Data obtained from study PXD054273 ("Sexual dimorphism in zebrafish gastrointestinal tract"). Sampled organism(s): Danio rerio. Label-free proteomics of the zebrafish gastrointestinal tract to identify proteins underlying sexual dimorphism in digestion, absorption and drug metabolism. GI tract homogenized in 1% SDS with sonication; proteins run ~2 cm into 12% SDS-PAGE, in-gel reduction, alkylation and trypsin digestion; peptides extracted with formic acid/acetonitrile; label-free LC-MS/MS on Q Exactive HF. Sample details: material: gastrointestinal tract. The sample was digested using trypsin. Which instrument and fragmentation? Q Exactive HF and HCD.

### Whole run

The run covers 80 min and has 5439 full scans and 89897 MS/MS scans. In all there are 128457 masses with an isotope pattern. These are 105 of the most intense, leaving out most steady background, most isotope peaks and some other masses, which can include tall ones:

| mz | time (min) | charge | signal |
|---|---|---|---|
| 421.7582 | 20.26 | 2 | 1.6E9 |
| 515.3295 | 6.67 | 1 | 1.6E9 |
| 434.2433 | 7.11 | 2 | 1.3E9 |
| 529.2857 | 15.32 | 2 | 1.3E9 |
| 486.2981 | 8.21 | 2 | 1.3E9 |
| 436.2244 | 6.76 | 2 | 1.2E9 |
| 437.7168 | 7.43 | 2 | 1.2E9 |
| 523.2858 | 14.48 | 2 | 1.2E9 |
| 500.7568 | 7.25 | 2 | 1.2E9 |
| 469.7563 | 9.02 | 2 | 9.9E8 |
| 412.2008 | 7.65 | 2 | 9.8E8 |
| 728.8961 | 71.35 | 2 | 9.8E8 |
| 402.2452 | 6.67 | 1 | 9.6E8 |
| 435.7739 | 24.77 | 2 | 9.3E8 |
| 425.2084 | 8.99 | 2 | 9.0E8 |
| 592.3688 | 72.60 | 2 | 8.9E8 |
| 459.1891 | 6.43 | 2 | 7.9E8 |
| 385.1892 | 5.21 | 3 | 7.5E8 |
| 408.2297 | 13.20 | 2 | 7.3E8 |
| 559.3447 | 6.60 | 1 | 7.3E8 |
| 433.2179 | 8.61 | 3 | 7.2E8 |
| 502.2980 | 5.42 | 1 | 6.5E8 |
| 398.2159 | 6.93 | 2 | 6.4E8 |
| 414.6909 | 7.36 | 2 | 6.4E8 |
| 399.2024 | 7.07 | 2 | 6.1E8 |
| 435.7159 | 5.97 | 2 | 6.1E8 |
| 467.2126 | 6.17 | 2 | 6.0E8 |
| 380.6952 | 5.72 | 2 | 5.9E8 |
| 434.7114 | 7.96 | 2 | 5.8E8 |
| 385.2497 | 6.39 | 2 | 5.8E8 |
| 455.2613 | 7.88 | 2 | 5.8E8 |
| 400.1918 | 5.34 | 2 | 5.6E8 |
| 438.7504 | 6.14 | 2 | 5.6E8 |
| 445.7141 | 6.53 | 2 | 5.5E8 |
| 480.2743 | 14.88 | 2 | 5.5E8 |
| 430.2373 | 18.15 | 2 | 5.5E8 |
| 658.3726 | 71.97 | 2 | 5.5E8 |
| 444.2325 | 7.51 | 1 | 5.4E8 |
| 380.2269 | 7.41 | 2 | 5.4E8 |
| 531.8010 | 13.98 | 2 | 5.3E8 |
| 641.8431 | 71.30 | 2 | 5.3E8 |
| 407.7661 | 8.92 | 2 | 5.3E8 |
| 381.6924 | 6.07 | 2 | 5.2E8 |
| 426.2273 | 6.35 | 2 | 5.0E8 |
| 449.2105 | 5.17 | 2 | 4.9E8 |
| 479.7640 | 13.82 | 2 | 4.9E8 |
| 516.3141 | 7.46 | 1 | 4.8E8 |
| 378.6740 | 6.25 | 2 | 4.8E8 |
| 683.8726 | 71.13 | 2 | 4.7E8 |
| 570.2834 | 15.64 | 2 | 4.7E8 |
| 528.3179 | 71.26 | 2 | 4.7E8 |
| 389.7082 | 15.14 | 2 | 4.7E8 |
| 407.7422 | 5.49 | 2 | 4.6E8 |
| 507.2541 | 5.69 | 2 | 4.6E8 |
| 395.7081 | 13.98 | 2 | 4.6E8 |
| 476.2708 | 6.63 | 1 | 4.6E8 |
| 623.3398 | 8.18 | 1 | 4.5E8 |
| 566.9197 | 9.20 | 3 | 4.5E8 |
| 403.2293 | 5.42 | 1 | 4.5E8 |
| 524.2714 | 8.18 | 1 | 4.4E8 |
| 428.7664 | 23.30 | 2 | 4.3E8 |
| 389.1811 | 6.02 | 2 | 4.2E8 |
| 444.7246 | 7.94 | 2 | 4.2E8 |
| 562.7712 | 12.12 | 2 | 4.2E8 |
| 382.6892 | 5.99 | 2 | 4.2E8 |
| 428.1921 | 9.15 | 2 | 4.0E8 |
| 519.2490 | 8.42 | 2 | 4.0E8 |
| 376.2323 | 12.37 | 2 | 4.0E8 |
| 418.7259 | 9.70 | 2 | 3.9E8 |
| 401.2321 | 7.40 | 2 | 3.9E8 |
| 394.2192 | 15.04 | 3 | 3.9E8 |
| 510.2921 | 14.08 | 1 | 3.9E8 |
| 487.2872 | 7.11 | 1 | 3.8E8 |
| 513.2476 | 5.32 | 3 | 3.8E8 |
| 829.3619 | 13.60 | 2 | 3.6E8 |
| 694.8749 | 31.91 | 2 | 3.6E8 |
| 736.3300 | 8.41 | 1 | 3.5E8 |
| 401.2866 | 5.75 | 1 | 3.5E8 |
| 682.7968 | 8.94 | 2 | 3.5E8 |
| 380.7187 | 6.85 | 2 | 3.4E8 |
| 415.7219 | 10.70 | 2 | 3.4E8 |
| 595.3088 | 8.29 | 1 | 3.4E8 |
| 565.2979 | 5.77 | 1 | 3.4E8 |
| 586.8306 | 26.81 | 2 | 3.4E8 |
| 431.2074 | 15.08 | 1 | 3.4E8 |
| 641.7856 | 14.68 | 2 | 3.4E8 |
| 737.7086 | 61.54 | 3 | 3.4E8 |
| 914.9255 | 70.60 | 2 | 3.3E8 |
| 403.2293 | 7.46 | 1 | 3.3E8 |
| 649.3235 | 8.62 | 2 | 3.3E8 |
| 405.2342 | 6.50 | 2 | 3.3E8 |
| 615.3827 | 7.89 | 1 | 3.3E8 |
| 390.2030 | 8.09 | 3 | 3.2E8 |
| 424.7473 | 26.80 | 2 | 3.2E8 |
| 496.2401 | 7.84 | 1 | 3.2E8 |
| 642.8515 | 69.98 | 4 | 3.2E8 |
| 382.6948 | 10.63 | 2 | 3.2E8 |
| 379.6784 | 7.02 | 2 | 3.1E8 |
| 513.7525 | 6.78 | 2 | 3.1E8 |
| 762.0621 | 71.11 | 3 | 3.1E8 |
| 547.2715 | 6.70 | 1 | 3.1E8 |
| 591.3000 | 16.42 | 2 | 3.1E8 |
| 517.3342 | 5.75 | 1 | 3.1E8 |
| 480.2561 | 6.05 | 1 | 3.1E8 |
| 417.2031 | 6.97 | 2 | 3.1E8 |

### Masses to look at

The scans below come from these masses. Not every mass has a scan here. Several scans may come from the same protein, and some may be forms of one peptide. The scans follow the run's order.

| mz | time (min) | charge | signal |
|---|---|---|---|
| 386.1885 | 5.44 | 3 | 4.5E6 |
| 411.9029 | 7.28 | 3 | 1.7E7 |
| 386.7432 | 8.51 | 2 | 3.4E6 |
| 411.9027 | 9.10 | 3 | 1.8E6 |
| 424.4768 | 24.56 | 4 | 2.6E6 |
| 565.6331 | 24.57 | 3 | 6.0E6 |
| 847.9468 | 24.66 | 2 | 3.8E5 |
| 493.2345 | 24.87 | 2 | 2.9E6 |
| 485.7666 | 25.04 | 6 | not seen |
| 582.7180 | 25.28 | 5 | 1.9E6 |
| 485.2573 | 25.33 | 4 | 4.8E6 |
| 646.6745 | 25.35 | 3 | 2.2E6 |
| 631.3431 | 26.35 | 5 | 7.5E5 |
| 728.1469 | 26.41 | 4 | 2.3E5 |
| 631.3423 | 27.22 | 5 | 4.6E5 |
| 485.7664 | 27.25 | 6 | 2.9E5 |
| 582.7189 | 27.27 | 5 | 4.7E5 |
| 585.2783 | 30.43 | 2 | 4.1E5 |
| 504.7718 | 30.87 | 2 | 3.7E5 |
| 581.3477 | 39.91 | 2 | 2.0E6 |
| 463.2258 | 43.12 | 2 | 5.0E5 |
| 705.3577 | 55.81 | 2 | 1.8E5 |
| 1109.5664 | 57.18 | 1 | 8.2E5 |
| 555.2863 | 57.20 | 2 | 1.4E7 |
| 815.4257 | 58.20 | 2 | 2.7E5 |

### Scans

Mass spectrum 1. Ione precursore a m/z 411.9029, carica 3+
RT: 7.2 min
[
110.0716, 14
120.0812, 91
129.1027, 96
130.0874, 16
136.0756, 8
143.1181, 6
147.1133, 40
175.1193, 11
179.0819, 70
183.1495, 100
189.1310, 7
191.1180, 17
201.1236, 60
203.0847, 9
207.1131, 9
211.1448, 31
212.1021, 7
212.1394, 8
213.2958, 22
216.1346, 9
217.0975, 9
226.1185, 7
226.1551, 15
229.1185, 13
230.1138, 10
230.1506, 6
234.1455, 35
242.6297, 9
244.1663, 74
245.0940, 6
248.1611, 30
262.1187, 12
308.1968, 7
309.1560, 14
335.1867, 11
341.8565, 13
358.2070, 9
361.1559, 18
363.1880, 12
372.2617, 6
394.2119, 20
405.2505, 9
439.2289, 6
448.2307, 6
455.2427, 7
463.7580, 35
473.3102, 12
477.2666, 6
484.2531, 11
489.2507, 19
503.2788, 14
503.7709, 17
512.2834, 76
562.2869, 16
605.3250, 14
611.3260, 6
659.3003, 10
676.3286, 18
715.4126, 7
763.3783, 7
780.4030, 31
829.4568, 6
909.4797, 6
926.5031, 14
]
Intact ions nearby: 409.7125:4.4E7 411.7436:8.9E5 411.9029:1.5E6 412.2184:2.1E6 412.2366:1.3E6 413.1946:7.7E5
Fragment ions:
ion	m/z
y_1 +K	147.1133
y_2 +P	244.1663
y_3 +K	372.2617
y_4 +T	473.3102
y_6 +NQ	715.4126
y_6(2+)	358.2070
y_7 +N	829.4568
y_8 +P	926.5031
y_8(2+)	463.7580
y_9(2+) +P	512.2834
y_9(3+)	341.8565
b_2 +PL	211.1448
b_3 +P	308.1968
b_4 +P	405.2505
y_1-18	129.1027
y_1-17	130.0874
y_2-18	226.1551
y_8-17	909.4797
y_8-17(2+)	455.2427
y_9-18(2+)	503.2788
y_9-17(2+)	503.7709
a_2	183.1495
PPN internal	309.1560
Hits:
1. PLPPNNQTKPK 99%
Source protein: NAD(P)H dehydrogenase [quinone] 1 (nqo1, A0A2R8PW65)

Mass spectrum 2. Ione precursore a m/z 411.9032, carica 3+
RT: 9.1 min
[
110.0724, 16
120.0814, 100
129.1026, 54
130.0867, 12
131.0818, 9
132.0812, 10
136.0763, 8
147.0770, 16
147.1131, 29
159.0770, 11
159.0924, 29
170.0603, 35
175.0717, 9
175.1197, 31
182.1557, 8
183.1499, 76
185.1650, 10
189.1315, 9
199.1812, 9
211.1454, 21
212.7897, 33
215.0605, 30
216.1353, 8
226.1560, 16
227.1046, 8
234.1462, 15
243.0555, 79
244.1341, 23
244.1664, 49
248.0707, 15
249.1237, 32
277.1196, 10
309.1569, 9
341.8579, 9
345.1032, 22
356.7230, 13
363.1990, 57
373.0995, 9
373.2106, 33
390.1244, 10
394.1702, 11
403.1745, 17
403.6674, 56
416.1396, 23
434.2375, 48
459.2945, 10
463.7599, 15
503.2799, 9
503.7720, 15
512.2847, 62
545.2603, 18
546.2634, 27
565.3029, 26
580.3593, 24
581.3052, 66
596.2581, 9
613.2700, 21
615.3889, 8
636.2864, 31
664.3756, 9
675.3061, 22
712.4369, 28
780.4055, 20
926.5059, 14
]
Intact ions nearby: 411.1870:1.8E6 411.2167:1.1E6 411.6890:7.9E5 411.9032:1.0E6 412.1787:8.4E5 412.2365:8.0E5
The same precursor as scan 1, but 2 min later. The peaks in common include scan 1's b_2, y_1, y_2, y_8, y_8(2+), y_9(2+) and y_9(3+).
Fragment ions:
ion	m/z
y_1 +K	147.1131
y_2 +P	244.1664
y_8	926.5059
y_8(2+)	463.7599
y_9(2+) +P	512.2847
y_9(3+)	341.8579
b_2 +PL	211.1454
y_1-18	129.1026
y_1-17	130.0867
y_2-18	226.1560
y_9-18(2+)	503.2799
y_9-17(2+)	503.7720
a_2	183.1499
Hits:
1. PLPPNNQTKPK 75%
2. other 25%
Source protein: NAD(P)H dehydrogenase [quinone] 1 (nqo1, A0A2R8PW65), if the peptide is right

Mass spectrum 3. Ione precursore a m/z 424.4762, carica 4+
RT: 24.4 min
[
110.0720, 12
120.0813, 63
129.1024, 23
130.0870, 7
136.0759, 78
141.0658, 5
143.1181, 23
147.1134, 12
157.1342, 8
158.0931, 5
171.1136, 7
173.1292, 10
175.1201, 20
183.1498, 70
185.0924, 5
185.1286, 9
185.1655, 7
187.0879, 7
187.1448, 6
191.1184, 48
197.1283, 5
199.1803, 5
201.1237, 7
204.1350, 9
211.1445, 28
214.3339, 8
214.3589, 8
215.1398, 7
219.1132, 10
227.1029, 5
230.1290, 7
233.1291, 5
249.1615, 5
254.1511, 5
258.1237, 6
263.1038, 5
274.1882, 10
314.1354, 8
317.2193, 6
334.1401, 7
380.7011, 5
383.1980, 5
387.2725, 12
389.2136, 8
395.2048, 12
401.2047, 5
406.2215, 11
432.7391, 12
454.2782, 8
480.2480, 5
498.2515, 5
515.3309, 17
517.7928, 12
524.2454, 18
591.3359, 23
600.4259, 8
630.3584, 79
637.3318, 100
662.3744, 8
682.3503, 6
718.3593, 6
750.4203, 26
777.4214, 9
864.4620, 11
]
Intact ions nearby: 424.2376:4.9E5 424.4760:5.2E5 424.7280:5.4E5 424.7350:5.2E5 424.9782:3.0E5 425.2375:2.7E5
Fragment ions:
ion	m/z
y_1 +K	147.1134
y_2 +G	204.1350
y_3 +L	317.2193
y_4 +H	454.2782
y_5 +H	591.3359
y_6 +A	662.3744
y_8 +TT	864.4620
y_8(2+)	432.7391
y_10(2+) +GI	517.7928
b_2 +LA	185.1286
b_4 +SE	401.2047
b_5 +P	498.2515
y_1-18	129.1024
y_1-17	130.0870
b_3-18	254.1511
b_4-18	383.1980
b_5-18	480.2480
a_2	157.1342
SEP internal	314.1354
imm H	110.0720
imm Y	136.0759
Hits:
1. LASEPYGITTAHHLGK 99%
Source protein: NAD(P)H dehydrogenase [quinone] 1 (nqo1, A0A2R8PW65)

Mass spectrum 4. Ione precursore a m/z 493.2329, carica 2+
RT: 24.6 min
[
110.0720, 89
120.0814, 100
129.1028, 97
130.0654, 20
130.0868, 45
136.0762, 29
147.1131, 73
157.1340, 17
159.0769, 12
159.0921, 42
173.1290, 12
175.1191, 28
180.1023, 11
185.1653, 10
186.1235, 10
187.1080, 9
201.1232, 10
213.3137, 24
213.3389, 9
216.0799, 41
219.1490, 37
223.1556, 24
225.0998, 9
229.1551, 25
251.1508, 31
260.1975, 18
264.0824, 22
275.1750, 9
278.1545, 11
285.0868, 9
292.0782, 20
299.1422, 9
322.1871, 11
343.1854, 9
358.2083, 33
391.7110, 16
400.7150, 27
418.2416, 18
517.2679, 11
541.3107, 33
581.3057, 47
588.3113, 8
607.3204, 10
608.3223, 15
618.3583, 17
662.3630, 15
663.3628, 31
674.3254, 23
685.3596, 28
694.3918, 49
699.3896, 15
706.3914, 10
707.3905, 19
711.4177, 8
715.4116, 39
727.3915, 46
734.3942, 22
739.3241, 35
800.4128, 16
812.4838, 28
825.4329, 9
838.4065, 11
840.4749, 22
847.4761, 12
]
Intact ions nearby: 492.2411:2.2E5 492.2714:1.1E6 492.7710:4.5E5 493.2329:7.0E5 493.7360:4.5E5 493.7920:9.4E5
Fragment ions:
ion	m/z
y_1 +R	175.1191
y_4 +GSV	418.2416
y_5 +Y	581.3057
y_6 +L	694.3918
y_7 +M	825.4329
b_2 +C[Carbamidomethyl]M	292.0782
a_2	264.0824
imm Y	136.0762
Hits:
1. C[Carbamidomethyl]MLYGSVR 90%
Source protein: Transmembrane protein 179B (tmem179b, Q7T392)

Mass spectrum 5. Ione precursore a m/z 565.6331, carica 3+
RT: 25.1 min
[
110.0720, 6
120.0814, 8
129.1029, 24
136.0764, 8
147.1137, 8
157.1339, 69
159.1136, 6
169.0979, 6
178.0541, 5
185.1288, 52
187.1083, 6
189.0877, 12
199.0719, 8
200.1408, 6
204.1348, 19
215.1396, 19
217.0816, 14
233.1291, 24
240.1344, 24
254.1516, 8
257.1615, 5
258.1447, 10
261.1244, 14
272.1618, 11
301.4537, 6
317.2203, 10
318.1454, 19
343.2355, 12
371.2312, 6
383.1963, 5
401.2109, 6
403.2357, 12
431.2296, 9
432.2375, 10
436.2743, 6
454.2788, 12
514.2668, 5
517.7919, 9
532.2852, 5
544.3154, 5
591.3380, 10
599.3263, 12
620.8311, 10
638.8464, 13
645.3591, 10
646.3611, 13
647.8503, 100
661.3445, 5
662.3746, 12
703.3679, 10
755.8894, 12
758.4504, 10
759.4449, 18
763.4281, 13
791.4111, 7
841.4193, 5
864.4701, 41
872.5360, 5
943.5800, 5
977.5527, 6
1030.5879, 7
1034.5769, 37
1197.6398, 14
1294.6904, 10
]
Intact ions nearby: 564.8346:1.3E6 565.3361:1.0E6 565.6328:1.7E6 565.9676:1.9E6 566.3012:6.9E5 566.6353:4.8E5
Same neutral mass as scan 3, in a different charge state. Shared peaks include scan 3's y_1, y_2, y_3, y_4, y_5, y_6, y_8 and y_10(2+).
Fragment ions:
ion	m/z
y_1 +K	147.1137
y_2 +G	204.1348
y_3 +L	317.2203
y_3(2+)	159.1136
y_4 +H	454.2788
y_5 +H	591.3380
y_6 +A	662.3746
y_7 +T	763.4281
y_8 +T	864.4701
y_9 +I	977.5527
y_10 +G	1034.5769
y_10(2+)	517.7919
y_11 +Y	1197.6398
y_11(2+)	599.3263
y_12 +P	1294.6904
y_12(2+)	647.8503
y_14(2+) +SE	755.8894
y_15(2+) +A	791.4111
b_2 +LA	185.1288
b_3 +S	272.1618
y_1-18	129.1029
y_2-17	187.1083
y_12-18(2+)	638.8464
y_13-18(2+)	703.3679
b_3-18	254.1516
b_4-18	383.1963
a_2	157.1339
SE-28 internal	189.0877
SE-18 internal	199.0719
IT internal	215.1396
SE internal	217.0816
PY-28 internal	233.1291
PY internal	261.1244
PYG internal	318.1454
PYGI internal	431.2296
imm H	110.0720
imm Y	136.0764
Hits:
1. LASEPYGITTAHHLGK 99%
Source protein: NAD(P)H dehydrogenase [quinone] 1 (nqo1, A0A2R8PW65)

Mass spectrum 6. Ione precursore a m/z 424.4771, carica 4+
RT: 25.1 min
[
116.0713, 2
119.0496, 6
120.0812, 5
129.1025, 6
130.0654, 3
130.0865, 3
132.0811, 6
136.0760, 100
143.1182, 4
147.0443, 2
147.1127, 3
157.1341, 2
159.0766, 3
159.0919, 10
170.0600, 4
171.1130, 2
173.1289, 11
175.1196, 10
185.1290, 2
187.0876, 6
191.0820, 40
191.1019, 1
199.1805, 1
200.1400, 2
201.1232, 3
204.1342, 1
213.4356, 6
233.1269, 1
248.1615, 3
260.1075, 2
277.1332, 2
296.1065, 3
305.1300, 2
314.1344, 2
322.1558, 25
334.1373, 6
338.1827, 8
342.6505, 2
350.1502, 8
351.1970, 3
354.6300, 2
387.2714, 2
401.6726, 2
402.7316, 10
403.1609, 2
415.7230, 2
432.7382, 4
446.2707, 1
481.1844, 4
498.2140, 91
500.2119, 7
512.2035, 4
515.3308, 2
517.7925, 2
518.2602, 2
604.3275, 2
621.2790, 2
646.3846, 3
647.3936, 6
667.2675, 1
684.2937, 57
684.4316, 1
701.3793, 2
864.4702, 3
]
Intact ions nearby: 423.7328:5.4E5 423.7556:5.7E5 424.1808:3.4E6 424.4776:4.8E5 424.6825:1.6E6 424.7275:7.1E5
Fragment ions:
ion	m/z
y_1 +K	147.1127
y_2 +G	204.1342
y_8	864.4702
y_8(2+)	432.7382
y_10(2+) +GI	517.7925
b_2 +LA	185.1290
y_1-18	129.1025
y_1-17	130.0865
a_2	157.1341
SEP internal	314.1344
imm Y	136.0760
Hits:
1. LASEPYGITTAHHLGK 50%
2. other 50%
Source protein: NAD(P)H dehydrogenase [quinone] 1 (nqo1, A0A2R8PW65), if the peptide is right

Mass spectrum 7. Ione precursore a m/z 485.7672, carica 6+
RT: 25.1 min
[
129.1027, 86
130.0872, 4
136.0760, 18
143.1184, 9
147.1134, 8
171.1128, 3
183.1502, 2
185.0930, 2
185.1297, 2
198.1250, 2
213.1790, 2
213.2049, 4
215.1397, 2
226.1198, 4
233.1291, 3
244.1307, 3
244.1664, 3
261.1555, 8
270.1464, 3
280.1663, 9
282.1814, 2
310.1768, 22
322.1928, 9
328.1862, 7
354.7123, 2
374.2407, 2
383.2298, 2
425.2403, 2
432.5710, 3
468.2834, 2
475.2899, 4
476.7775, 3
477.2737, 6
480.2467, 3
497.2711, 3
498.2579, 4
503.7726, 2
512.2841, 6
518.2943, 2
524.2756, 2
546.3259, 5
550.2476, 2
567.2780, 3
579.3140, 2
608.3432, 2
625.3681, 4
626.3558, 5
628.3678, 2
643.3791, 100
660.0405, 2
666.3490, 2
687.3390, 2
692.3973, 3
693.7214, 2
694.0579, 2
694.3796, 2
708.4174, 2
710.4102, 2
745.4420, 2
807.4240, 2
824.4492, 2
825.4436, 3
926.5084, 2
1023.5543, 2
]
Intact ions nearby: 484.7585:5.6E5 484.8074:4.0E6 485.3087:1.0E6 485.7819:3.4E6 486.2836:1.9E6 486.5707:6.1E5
Against scan 3, this peptide measures about 1214.68 Da heavier. Recurring here: scan 3's b_2, b_5 and y_1.
Fragment ions:
ion	m/z
y_1 +K	147.1134
y_2 +P	244.1664
y_8	926.5084
y_9 +P	1023.5543
y_9(2+)	512.2841
y_17(3+)	626.3558
y_18(3+) +T	660.0405
y_19(3+) +T	693.7214
b_2 +LA	185.1297
b_5 +SEP	498.2579
b_20(3+)	694.3796
y_1-18	129.1027
y_1-17	130.0872
y_9-17(2+)	503.7726
y_11-18(2+)	608.3432
b_5-18	480.2467
imm Y	136.0760
y_19(3+) M+1	694.0579
Hits:
1. LASEPYGITTAHHLGKPLPPNNQTKPK 90%
Source protein: NAD(P)H dehydrogenase [quinone] 1 (nqo1, A0A2R8PW65)

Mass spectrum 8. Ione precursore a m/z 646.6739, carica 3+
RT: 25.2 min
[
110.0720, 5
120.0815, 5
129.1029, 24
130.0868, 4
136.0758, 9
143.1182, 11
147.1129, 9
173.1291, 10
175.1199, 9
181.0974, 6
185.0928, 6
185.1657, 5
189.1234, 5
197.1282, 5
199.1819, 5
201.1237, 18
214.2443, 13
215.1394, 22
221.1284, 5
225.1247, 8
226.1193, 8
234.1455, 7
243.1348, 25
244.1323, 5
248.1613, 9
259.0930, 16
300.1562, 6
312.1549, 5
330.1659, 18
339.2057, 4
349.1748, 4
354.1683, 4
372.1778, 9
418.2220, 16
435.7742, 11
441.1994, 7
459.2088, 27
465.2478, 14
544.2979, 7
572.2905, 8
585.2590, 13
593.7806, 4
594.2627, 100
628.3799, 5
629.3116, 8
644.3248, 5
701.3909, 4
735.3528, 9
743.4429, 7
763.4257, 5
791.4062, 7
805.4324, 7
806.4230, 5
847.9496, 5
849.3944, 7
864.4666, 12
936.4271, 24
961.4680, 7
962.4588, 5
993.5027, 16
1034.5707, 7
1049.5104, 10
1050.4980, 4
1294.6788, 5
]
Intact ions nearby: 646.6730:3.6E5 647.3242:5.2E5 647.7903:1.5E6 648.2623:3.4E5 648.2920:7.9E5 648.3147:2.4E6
Compared with scan 5, the neutral mass is about 243.12 Da heavier. Shared peaks include scan 5's y_1, y_7, y_8, y_10, y_12 and y_15(2+).
Fragment ions:
ion	m/z
y_1 +K	147.1129
y_7	763.4257
y_8 +T	864.4666
y_10 +GI	1034.5707
y_12 +PY	1294.6788
y_15(2+) +ASE	791.4062
y_16(2+) +L	847.9496
b_2 +DK	244.1323
b_6	644.3248
b_9 +PYG	961.4680
y_1-18	129.1029
y_1-17	130.0868
b_2-18	226.1193
b_3-18	339.2057
imm H	110.0720
imm Y	136.0758
Hits:
1. DKLASEPYGITTAHHLGK 90%
Source protein: NAD(P)H dehydrogenase [quinone] 1 (nqo1, A0A2R8PW65)

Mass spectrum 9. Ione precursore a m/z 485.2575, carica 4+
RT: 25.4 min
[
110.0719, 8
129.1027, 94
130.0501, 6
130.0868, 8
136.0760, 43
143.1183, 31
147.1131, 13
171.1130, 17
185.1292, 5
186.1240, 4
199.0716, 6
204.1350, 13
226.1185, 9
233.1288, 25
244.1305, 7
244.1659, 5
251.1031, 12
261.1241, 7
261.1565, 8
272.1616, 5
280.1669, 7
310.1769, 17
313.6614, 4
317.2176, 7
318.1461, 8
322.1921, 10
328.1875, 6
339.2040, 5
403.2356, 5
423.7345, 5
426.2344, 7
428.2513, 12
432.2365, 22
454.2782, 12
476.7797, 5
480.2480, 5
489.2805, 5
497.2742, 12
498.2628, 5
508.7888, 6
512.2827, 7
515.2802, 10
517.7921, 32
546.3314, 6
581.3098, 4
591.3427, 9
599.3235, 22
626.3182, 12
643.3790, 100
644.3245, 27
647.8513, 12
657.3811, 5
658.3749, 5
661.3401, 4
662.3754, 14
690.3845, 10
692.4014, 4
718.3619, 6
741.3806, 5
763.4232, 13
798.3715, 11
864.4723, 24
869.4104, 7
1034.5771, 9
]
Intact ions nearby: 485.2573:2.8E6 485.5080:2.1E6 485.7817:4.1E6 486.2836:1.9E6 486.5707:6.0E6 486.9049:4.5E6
The same neutral mass as scan 8, in a different charge state and at about the same time. The peaks in common include that scan's b_2, b_6, y_1, y_7, y_8 and y_10.
Fragment ions:
ion	m/z
y_1 +K	147.1131
y_2 +G	204.1350
y_3 +L	317.2176
y_4 +H	454.2782
y_5 +H	591.3427
y_6 +A	662.3754
y_7 +T	763.4232
y_8 +T	864.4723
y_9(2+) +I	489.2805
y_10 +G	1034.5771
y_10(2+)	517.7921
y_11(2+) +Y	599.3235
y_12(2+) +P	647.8513
y_12(3+)	432.2365
b_2 +DK	244.1305
b_4 +LA	428.2513
b_5 +S	515.2802
b_6 +E	644.3245
b_7 +P	741.3806
y_1-18	129.1027
y_1-17	130.0868
y_2-18	186.1240
y_8-18(2+)	423.7345
y_10-18(2+)	508.7888
b_2-18	226.1185
b_3-18	339.2040
b_5-18	497.2742
b_6-18	626.3182
b_6-18(2+)	313.6614
GI-28 internal	143.1183
GI internal	171.1130
LA internal	185.1292
PY-28 internal	233.1288
PY internal	261.1241
LAS internal	272.1616
PYG internal	318.1461
imm H	110.0719
imm Y	136.0760
Hits:
1. DKLASEPYGITTAHHLGK 99%
Source protein: NAD(P)H dehydrogenase [quinone] 1 (nqo1, A0A2R8PW65)

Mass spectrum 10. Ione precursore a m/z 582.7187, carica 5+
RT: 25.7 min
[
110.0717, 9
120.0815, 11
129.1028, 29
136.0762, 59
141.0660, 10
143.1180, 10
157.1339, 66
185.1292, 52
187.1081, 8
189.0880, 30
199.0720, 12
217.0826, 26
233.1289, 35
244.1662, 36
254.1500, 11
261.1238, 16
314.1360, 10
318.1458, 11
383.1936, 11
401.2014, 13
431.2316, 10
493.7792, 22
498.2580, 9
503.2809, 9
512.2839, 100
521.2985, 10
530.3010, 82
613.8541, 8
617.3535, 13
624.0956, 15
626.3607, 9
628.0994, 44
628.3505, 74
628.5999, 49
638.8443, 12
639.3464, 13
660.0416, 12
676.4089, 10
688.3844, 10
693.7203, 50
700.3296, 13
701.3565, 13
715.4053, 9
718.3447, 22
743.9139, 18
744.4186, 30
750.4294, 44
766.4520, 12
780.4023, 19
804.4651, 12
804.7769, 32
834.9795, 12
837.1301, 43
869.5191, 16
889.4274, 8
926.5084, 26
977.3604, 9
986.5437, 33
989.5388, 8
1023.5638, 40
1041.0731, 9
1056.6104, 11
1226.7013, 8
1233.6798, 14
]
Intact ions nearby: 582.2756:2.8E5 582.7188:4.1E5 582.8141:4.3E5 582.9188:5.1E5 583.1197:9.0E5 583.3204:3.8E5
The same neutral mass as scan 7, in a different charge state. The peaks in common include scan 7's b_5, y_2, y_8, y_9, y_9(2+), y_17(3+), y_18(3+) and y_19(3+).
Fragment ions:
ion	m/z
y_2 +PK	244.1662
y_6	715.4053
y_8 +PN	926.5084
y_9 +P	1023.5638
y_9(2+)	512.2839
y_11 +PL	1233.6798
y_11(2+)	617.3535
y_14(2+) +LGK	766.4520
y_15(2+) +H	834.9795
y_17(3+) +AH	626.3607
y_18(3+) +T	660.0416
y_19(3+) +T	693.7203
y_21(3+) +GI	750.4294
y_22(3+) +Y	804.7769
y_23(3+) +P	837.1301
b_2 +LA	185.1292
b_4 +SE	401.2014
b_5 +P	498.2580
b_7 +YG	718.3447
b_20(2+)	1041.0731
y_1-18	129.1028
y_9-18(2+)	503.2809
b_3-18	254.1500
b_4-18	383.1936
b_7-18	700.3296
a_2	157.1339
SE-28 internal	189.0880
SE-18 internal	199.0720
SE internal	217.0826
PY-28 internal	233.1289
PY internal	261.1238
SEP internal	314.1360
PYG internal	318.1458
PYGI internal	431.2316
imm H	110.0717
imm Y	136.0762
Hits:
1. LASEPYGITTAHHLGKPLPPNNQTKPK 99%
Source protein: NAD(P)H dehydrogenase [quinone] 1 (nqo1, A0A2R8PW65)

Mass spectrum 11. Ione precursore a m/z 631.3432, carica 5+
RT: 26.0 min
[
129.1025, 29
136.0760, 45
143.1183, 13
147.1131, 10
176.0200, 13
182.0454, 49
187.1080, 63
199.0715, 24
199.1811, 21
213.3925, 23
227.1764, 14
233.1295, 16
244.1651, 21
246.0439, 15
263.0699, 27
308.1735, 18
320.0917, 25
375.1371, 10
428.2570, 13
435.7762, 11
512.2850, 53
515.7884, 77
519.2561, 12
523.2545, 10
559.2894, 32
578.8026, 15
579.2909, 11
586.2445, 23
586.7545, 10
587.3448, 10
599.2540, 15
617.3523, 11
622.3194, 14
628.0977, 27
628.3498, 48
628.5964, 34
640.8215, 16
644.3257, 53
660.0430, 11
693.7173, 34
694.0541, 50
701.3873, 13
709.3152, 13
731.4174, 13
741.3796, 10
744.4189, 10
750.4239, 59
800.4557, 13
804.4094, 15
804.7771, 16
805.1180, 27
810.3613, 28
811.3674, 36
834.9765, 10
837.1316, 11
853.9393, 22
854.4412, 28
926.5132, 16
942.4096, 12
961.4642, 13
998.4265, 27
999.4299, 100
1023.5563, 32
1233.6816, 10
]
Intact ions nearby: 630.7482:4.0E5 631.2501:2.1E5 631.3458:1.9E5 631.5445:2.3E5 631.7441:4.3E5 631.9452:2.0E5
Relative to scan 7, the neutral mass is about 243.12 Da heavier. Recurring here: scan 7's y_1, y_2, y_8, y_9, y_9(2+), y_18(3+) and y_19(3+). Moved by the same mass: scan 7's b_2 to 428.2570 (b_4 here), b_5 to 741.3796 (b_7 here).
Fragment ions:
ion	m/z
y_1 +K	147.1131
y_2 +P	244.1651
y_8	926.5132
y_9 +P	1023.5563
y_9(2+)	512.2850
y_11 +PL	1233.6816
y_11(2+)	617.3523
y_15(2+)	834.9765
y_18(3+) +TAH	660.0430
y_19(3+) +T	693.7173
y_20(3+) +I	731.4174
y_21(3+) +G	750.4239
y_22(3+) +Y	804.7771
y_23(3+) +P	837.1316
b_4	428.2570
b_6 +SE	644.3257
b_7 +P	741.3796
b_9 +YG	961.4642
y_1-18	129.1025
y_13-17(2+)	701.3873
b_11-18(2+)	579.2909
HLG internal	308.1735
imm Y	136.0760
y_19(3+) M+1	694.0541
y_22(3+) M+1	805.1180
Hits:
1. DKLASEPYGITTAHHLGKPLPPNNQTKPK 90%
Source protein: NAD(P)H dehydrogenase [quinone] 1 (nqo1, A0A2R8PW65)
Further peaks fit a co-eluting peptide: DM[Oxidation]GMTDAFNDK, 2+, precursor 630.75. Ions: b_2 263.0699, b_3 320.0917, y_4 523.2545, y_6 709.3152, y_7 810.3613, y_9 998.4265

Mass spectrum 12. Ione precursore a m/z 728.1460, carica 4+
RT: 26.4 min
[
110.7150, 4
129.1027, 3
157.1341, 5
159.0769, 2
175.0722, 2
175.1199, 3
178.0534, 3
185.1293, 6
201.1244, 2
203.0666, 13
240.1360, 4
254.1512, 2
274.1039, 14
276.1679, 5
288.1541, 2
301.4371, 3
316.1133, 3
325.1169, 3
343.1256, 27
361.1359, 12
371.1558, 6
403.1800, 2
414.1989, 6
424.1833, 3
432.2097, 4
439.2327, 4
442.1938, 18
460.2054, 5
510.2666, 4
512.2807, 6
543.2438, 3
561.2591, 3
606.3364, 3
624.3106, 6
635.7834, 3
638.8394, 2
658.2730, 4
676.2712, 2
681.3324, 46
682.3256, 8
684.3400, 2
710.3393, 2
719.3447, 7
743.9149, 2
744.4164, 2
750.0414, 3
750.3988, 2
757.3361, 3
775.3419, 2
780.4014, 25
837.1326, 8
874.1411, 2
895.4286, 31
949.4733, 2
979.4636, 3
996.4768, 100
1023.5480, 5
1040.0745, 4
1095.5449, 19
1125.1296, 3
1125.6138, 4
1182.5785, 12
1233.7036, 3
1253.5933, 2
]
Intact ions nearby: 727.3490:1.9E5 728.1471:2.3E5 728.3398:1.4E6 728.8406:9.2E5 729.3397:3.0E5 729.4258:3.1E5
The same neutral mass as scan 10, at another charge. Recurring here: scan 10's b_2, y_9, y_9(2+), y_11 and y_23(3+).
Fragment ions:
ion	m/z
y_5(3+)	201.1244
y_9	1023.5480
y_9(2+)	512.2807
y_11 +PL	1233.7036
y_19(2+)	1040.0745
y_21(2+) +GI	1125.1296
y_23(3+) +PY	837.1326
b_2 +LA	185.1293
y_1-18	129.1027
b_3-18	254.1512
a_2	157.1341
Hits:
1. LASEPYGITTAHHLGKPLPPNNQTKPK 90%
Source protein: NAD(P)H dehydrogenase [quinone] 1 (nqo1, A0A2R8PW65)

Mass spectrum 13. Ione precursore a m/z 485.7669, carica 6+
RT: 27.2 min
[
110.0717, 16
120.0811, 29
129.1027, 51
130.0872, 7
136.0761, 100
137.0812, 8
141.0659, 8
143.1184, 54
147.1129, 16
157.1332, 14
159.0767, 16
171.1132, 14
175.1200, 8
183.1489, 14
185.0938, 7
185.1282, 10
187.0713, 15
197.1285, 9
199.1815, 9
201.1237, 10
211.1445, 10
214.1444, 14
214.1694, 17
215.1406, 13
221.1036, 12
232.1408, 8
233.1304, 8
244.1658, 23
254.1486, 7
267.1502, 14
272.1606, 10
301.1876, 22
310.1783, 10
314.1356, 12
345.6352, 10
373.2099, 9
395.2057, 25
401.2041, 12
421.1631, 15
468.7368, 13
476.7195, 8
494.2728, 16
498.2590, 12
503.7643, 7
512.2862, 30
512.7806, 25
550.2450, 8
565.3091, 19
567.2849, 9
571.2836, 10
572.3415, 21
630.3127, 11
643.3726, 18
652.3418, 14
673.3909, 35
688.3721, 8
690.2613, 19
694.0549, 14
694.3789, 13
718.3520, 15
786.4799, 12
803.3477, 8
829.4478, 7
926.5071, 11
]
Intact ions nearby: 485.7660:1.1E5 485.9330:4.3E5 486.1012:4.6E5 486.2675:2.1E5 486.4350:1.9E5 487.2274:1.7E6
Same neutral mass as scan 10, in a different charge state, but 2 min later. The peaks in common include that scan's b_2, b_4, b_5, y_2, y_8 and y_9(2+).
Fragment ions:
ion	m/z
y_1 +K	147.1129
y_2 +P	244.1658
y_5(2+) +QTK	301.1876
y_7 +NN	829.4478
y_8 +P	926.5071
y_9(2+) +P	512.2862
b_2 +LA	185.1282
b_3 +S	272.1606
b_4 +E	401.2041
b_5 +P	498.2590
b_20(3+)	694.3789
y_1-18	129.1027
y_1-17	130.0872
b_3-18	254.1486
a_2	157.1332
a_4	373.2099
SEP internal	314.1356
imm H	110.0717
imm Y	136.0761
imm Y M+1	137.0812
Hits:
1. LASEPYGITTAHHLGKPLPPNNQTKPK 90%
Source protein: NAD(P)H dehydrogenase [quinone] 1 (nqo1, A0A2R8PW65)

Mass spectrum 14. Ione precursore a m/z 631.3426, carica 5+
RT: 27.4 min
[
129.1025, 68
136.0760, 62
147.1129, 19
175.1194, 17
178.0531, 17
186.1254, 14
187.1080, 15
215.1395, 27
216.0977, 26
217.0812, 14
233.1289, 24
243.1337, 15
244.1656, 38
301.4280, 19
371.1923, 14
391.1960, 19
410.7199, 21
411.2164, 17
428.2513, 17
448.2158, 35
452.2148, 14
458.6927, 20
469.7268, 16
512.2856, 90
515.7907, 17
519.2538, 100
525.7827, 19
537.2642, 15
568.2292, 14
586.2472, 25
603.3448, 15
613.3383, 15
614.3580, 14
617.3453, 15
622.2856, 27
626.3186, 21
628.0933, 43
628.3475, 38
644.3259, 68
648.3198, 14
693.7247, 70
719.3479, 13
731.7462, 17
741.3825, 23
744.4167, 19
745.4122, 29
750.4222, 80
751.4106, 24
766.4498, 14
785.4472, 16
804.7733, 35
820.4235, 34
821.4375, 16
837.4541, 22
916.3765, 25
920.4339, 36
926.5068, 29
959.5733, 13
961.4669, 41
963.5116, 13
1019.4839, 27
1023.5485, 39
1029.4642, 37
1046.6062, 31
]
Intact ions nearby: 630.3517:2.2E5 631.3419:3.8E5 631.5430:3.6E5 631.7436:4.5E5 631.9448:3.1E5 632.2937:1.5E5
Same precursor as scan 11. The peaks in common include that scan's y_2, y_8, y_9, y_9(2+), y_11(2+), y_19(3+), y_21(3+) and y_22(3+).
Fragment ions:
ion	m/z
y_1 +K	147.1129
y_2 +P	244.1656
y_8	926.5068
y_9 +P	1023.5485
y_9(2+)	512.2856
y_11(2+) +PL	617.3453
y_14(2+) +LGK	766.4498
y_19(3+)	693.7247
y_21(3+) +GI	750.4222
y_22(3+) +Y	804.7733
b_4	428.2513
b_6 +SE	644.3259
b_7 +P	741.3825
b_7(2+)	371.1923
b_9 +YG	961.4669
y_1-18	129.1025
b_4-17	411.2164
b_6-18	626.3186
imm Y	136.0760
Hits:
1. DKLASEPYGITTAHHLGKPLPPNNQTKPK 90%
Source protein: NAD(P)H dehydrogenase [quinone] 1 (nqo1, A0A2R8PW65)

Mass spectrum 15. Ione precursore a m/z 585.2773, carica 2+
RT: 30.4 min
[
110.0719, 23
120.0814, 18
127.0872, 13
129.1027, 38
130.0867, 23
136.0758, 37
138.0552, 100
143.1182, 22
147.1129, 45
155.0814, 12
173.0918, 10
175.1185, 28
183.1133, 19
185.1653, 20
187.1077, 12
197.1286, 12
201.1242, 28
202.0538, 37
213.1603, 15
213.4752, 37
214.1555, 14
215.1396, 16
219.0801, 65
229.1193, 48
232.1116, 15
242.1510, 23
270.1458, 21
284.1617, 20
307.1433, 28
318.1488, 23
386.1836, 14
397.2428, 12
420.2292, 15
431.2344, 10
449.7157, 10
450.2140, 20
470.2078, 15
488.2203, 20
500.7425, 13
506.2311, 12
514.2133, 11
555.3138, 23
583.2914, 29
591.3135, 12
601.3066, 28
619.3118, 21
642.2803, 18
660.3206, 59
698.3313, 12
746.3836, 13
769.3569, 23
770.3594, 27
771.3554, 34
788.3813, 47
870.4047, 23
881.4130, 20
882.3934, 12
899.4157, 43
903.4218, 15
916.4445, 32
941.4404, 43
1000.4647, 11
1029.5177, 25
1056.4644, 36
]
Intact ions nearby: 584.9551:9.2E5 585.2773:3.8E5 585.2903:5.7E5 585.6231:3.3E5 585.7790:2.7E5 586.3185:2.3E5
Fragment ions:
ion	m/z
y_1 +K	147.1129
y_2 +C[Carbamidomethyl]	307.1433
y_3 +L	420.2292
y_4 +Y	583.2914
y_6 +AD	769.3569
y_7 +T	870.4047
y_8 +A	941.4404
y_9 +D	1056.4644
b_2 +ID	229.1193
y_1-18	129.1027
y_1-17	130.0867
a_2	201.1242
imm Y	136.0758
Hits:
1. IDATADYLC[Carbamidomethyl]K 99%
Source protein: ATP-citrate synthase isoform X1 (aclya, A0AC58ILN4)

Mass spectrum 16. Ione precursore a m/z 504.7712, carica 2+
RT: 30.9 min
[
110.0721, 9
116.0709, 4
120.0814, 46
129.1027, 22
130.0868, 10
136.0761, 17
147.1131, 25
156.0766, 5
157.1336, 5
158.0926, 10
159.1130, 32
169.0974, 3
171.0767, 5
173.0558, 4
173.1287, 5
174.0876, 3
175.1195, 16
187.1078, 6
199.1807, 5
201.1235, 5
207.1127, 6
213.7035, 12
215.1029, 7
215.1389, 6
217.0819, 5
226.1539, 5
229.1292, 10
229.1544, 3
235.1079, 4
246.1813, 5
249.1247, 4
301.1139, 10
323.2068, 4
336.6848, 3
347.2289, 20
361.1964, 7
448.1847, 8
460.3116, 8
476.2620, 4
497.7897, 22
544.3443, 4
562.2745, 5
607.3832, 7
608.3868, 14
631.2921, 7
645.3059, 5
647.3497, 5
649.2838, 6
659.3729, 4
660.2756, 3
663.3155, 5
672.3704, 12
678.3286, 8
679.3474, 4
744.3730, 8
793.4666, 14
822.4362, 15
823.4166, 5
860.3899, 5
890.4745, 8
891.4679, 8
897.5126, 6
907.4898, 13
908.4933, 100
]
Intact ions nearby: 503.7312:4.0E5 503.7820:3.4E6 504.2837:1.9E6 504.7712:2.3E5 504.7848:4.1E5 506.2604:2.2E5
Fragment ions:
ion	m/z
y_1 +K	147.1131
y_5	544.3443
y_6 +D	659.3729
y_7 +Y	822.4362
b_2 +SV	187.1078
y_1-18	129.1027
y_1-17	130.0868
y_2-17	201.1235
b_2-18	169.0974
a_2	159.1130
imm Y	136.0761
Hits:
1. SVYDNLVAK 80%
2. other 20%
Source protein: ATP-citrate synthase isoform X1 (aclya, A0AC58ILN4), if the peptide is right

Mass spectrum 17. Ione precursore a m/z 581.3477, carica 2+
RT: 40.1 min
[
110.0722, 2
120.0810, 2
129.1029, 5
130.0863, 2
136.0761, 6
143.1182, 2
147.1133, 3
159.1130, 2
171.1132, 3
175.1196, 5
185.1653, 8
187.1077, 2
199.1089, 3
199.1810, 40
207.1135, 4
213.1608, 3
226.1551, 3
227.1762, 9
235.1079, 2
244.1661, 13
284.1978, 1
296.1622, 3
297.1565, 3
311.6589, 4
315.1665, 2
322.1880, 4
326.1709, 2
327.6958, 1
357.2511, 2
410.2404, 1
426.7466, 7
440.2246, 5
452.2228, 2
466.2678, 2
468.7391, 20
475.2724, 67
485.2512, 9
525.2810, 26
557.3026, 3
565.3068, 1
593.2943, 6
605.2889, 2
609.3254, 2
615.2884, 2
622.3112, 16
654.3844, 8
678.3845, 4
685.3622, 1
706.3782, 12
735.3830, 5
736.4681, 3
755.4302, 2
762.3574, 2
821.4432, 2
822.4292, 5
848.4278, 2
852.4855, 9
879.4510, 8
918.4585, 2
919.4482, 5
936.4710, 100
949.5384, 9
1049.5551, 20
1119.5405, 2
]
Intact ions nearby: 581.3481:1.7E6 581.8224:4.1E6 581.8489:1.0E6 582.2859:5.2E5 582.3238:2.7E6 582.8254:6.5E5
Fragment ions:
ion	m/z
y_1 +K	147.1133
y_2 +P	244.1661
y_3 +I	357.2511
y_6 +PAE	654.3844
y_6(2+)	327.6958
y_7 +T	755.4302
y_8 +P	852.4855
y_8(2+)	426.7466
y_9 +P	949.5384
y_9(2+)	475.2724
b_2 +LV	213.1608
y_1-18	129.1029
y_1-17	130.0863
y_2-18	226.1551
y_9-18(2+)	466.2678
a_2	185.1653
PPT internal	296.1622
PPTPAE internal	593.2943
PTPAEI internal	609.3254
Hits:
1. LVPPTPAEIPK 99%
Source protein: ATP synthase subunit g (atp5l, Q6P6E0)

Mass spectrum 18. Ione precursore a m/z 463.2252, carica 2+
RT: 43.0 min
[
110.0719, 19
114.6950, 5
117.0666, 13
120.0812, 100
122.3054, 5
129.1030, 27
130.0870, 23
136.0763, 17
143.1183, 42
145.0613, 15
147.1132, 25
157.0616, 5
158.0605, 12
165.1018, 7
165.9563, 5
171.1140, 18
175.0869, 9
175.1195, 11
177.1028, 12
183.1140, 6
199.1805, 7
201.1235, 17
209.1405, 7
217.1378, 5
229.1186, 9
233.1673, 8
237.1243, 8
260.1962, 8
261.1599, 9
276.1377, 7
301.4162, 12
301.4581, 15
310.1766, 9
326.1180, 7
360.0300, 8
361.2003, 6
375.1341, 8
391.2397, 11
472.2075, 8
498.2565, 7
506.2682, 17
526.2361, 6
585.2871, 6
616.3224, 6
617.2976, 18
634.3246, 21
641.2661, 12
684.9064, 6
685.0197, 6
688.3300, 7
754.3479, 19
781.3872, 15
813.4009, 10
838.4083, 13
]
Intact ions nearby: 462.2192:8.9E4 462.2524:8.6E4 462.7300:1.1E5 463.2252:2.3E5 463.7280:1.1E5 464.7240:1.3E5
Fragment ions:
ion	m/z
y_1 +K	147.1132
y_2 +L	260.1962
y_3 +M	391.2397
y_4 +D	506.2682
y_5 +Q	634.3246
y_6 +F	781.3872
y_7 +G	838.4083
b_2 +SG	145.0613
y_1-18	129.1030
y_1-17	130.0870
y_5-18	616.3224
y_5-17	617.2976
a_2	117.0666
QDM internal	375.1341
imm F	120.0812
Hits:
1. SGFQDMLK 99%
Source protein: ATP synthase subunit g (atp5l, Q6P6E0)

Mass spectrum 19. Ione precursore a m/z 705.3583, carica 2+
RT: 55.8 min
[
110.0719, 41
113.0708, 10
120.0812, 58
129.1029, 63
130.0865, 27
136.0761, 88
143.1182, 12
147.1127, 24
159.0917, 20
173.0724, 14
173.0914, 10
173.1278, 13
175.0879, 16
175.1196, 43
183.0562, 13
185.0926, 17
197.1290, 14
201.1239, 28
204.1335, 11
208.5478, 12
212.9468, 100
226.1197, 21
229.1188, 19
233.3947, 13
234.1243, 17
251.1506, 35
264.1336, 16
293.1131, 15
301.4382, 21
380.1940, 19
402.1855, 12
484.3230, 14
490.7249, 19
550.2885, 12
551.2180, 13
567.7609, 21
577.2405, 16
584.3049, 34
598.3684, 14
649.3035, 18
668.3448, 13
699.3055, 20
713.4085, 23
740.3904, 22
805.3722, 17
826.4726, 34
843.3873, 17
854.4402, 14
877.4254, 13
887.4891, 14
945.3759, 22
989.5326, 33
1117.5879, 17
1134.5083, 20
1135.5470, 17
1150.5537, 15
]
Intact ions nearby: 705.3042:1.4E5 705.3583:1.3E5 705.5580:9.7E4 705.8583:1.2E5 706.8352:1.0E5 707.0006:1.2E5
Fragment ions:
ion	m/z
y_1 +R	175.1196
y_4 +PLV	484.3230
y_5 +N	598.3684
y_7 +LD	826.4726
y_8 +Y	989.5326
y_9 +Q	1117.5879
b_2 +YE	293.1131
y_9-18(2+)	550.2885
imm Y	136.0761
Hits:
1. YEQYLDNPLVR 85%
2. other 15%
Source protein: Phosphatidylinositol 4,5-bisphosphate 3-kinase catalytic subunit alpha isoform (pik3ca, A0AC58GTI7)

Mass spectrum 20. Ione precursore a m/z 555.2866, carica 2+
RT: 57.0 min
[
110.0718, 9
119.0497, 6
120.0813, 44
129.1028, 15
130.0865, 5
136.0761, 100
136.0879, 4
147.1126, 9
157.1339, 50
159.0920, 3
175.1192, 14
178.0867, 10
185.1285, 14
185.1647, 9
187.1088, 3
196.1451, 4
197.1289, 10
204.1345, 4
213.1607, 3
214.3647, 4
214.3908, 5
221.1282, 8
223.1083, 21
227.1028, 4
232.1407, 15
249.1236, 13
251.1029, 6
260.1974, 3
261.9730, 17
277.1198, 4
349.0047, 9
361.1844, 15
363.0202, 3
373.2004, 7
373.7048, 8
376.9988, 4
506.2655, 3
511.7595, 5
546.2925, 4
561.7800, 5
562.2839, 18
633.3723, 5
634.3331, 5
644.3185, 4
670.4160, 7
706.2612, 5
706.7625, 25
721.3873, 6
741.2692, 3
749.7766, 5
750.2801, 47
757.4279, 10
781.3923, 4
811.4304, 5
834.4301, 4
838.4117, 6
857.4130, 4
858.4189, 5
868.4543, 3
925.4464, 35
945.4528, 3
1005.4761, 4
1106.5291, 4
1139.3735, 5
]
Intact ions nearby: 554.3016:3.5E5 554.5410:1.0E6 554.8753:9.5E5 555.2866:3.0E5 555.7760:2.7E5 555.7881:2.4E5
Relative to scan 18, this peptide measures about 184.12 Da heavier. The peaks in common include scan 18's y_1, y_2, y_4, y_6 and y_7.
Fragment ions:
ion	m/z
y_1 +K	147.1126
y_2 +L	260.1974
y_4 +DM	506.2655
y_6 +FQ	781.3923
y_7 +G	838.4117
y_8 +S	925.4464
b_2 +AI	185.1285
y_1-18	129.1028
y_1-17	130.0865
b_9-18	945.4528
a_2	157.1339
imm F	120.0813
Hits:
1. AISGFQDMLK 99%
Source protein: ATP synthase subunit g (atp5l, Q6P6E0)

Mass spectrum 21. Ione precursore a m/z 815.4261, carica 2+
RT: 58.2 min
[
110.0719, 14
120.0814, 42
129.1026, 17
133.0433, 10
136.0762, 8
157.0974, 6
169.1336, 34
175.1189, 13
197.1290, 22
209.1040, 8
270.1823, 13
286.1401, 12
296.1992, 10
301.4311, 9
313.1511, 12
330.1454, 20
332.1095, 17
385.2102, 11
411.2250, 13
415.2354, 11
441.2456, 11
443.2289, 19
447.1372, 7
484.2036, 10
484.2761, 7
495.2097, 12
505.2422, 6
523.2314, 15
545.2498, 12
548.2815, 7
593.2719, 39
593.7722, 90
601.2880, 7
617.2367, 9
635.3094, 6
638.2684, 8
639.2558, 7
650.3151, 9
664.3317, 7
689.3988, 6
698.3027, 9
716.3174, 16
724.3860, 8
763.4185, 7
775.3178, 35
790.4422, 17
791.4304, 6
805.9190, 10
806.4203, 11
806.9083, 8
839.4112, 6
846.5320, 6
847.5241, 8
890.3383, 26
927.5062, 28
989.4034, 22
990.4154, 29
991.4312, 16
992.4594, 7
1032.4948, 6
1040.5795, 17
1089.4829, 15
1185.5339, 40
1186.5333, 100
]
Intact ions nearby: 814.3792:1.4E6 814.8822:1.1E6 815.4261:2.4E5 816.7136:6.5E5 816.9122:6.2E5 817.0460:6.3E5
Fragment ions:
ion	m/z
y_1 +R	175.1189
y_6	689.3988
y_7 +T	790.4422
y_8 +H	927.5062
y_9 +L	1040.5795
b_7	839.4112
precursor-18(2+)	805.9190
precursor-17(2+)	806.4203
imm H	110.0719
imm C(cam)	133.0433
Hits:
1. LC[Carbamidomethyl]DSLLHTVSNITR via the M+1 peak 75%
2. other 25%
Source protein: Transmembrane protein 179B (tmem179b, Q7T392), if the peptide is right

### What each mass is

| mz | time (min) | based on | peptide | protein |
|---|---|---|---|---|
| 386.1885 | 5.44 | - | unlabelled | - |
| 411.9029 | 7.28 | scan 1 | PLPPNNQTKPK | nqo1 |
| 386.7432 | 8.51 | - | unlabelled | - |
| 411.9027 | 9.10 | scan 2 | PLPPNNQTKPK (uncertain) | nqo1, if the peptide is right |
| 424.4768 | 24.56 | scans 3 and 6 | LASEPYGITTAHHLGK | nqo1 |
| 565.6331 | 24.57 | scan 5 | LASEPYGITTAHHLGK | nqo1 |
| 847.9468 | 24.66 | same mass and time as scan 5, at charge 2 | LASEPYGITTAHHLGK | nqo1 |
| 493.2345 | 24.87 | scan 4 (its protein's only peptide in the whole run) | C[Carbamidomethyl]MLYGSVR | tmem179b (rests on one peptide) |
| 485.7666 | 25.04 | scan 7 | LASEPYGITTAHHLGKPLPPNNQTKPK | nqo1 |
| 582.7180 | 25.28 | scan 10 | LASEPYGITTAHHLGKPLPPNNQTKPK | nqo1 |
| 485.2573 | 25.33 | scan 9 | DKLASEPYGITTAHHLGK | nqo1 |
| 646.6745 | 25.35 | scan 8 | DKLASEPYGITTAHHLGK | nqo1 |
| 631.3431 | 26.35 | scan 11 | DKLASEPYGITTAHHLGKPLPPNNQTKPK | nqo1 |
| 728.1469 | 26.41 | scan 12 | LASEPYGITTAHHLGKPLPPNNQTKPK | nqo1 |
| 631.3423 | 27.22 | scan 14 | DKLASEPYGITTAHHLGKPLPPNNQTKPK | nqo1 |
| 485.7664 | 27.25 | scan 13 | LASEPYGITTAHHLGKPLPPNNQTKPK | nqo1 |
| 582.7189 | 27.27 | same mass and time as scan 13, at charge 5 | LASEPYGITTAHHLGKPLPPNNQTKPK | nqo1 |
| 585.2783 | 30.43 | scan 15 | IDATADYLC[Carbamidomethyl]K | aclya |
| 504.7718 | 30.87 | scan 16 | SVYDNLVAK (uncertain) | aclya, if the peptide is right |
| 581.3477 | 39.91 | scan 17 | LVPPTPAEIPK | atp5l |
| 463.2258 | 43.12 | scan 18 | SGFQDMLK | atp5l |
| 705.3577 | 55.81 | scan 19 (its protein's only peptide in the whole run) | YEQYLDNPLVR | pik3ca (rests on one peptide) |
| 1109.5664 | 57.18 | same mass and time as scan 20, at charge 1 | AISGFQDMLK | atp5l |
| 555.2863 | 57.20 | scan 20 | AISGFQDMLK | atp5l |
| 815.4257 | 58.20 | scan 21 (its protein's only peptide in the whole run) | LC[Carbamidomethyl]DSLLHTVSNITR via the M+1 peak (uncertain) | tmem179b, if the peptide is right (rests on one peptide) |

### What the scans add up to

- Scans 1, 3, 5, 7, 8, 9, 10, 11, 12, 13 and 14: 5 peptides of NAD(P)H dehydrogenase [quinone] 1 (nqo1, A0A2R8PW65). These scans cover residues 259-287 of its 289 residues. Scans 2 and 6 may belong here too.
- Scans 17, 18 and 20: 3 peptides of ATP synthase subunit g (atp5l, Q6P6E0). These scans cover residues 38-58 of its 103 residues.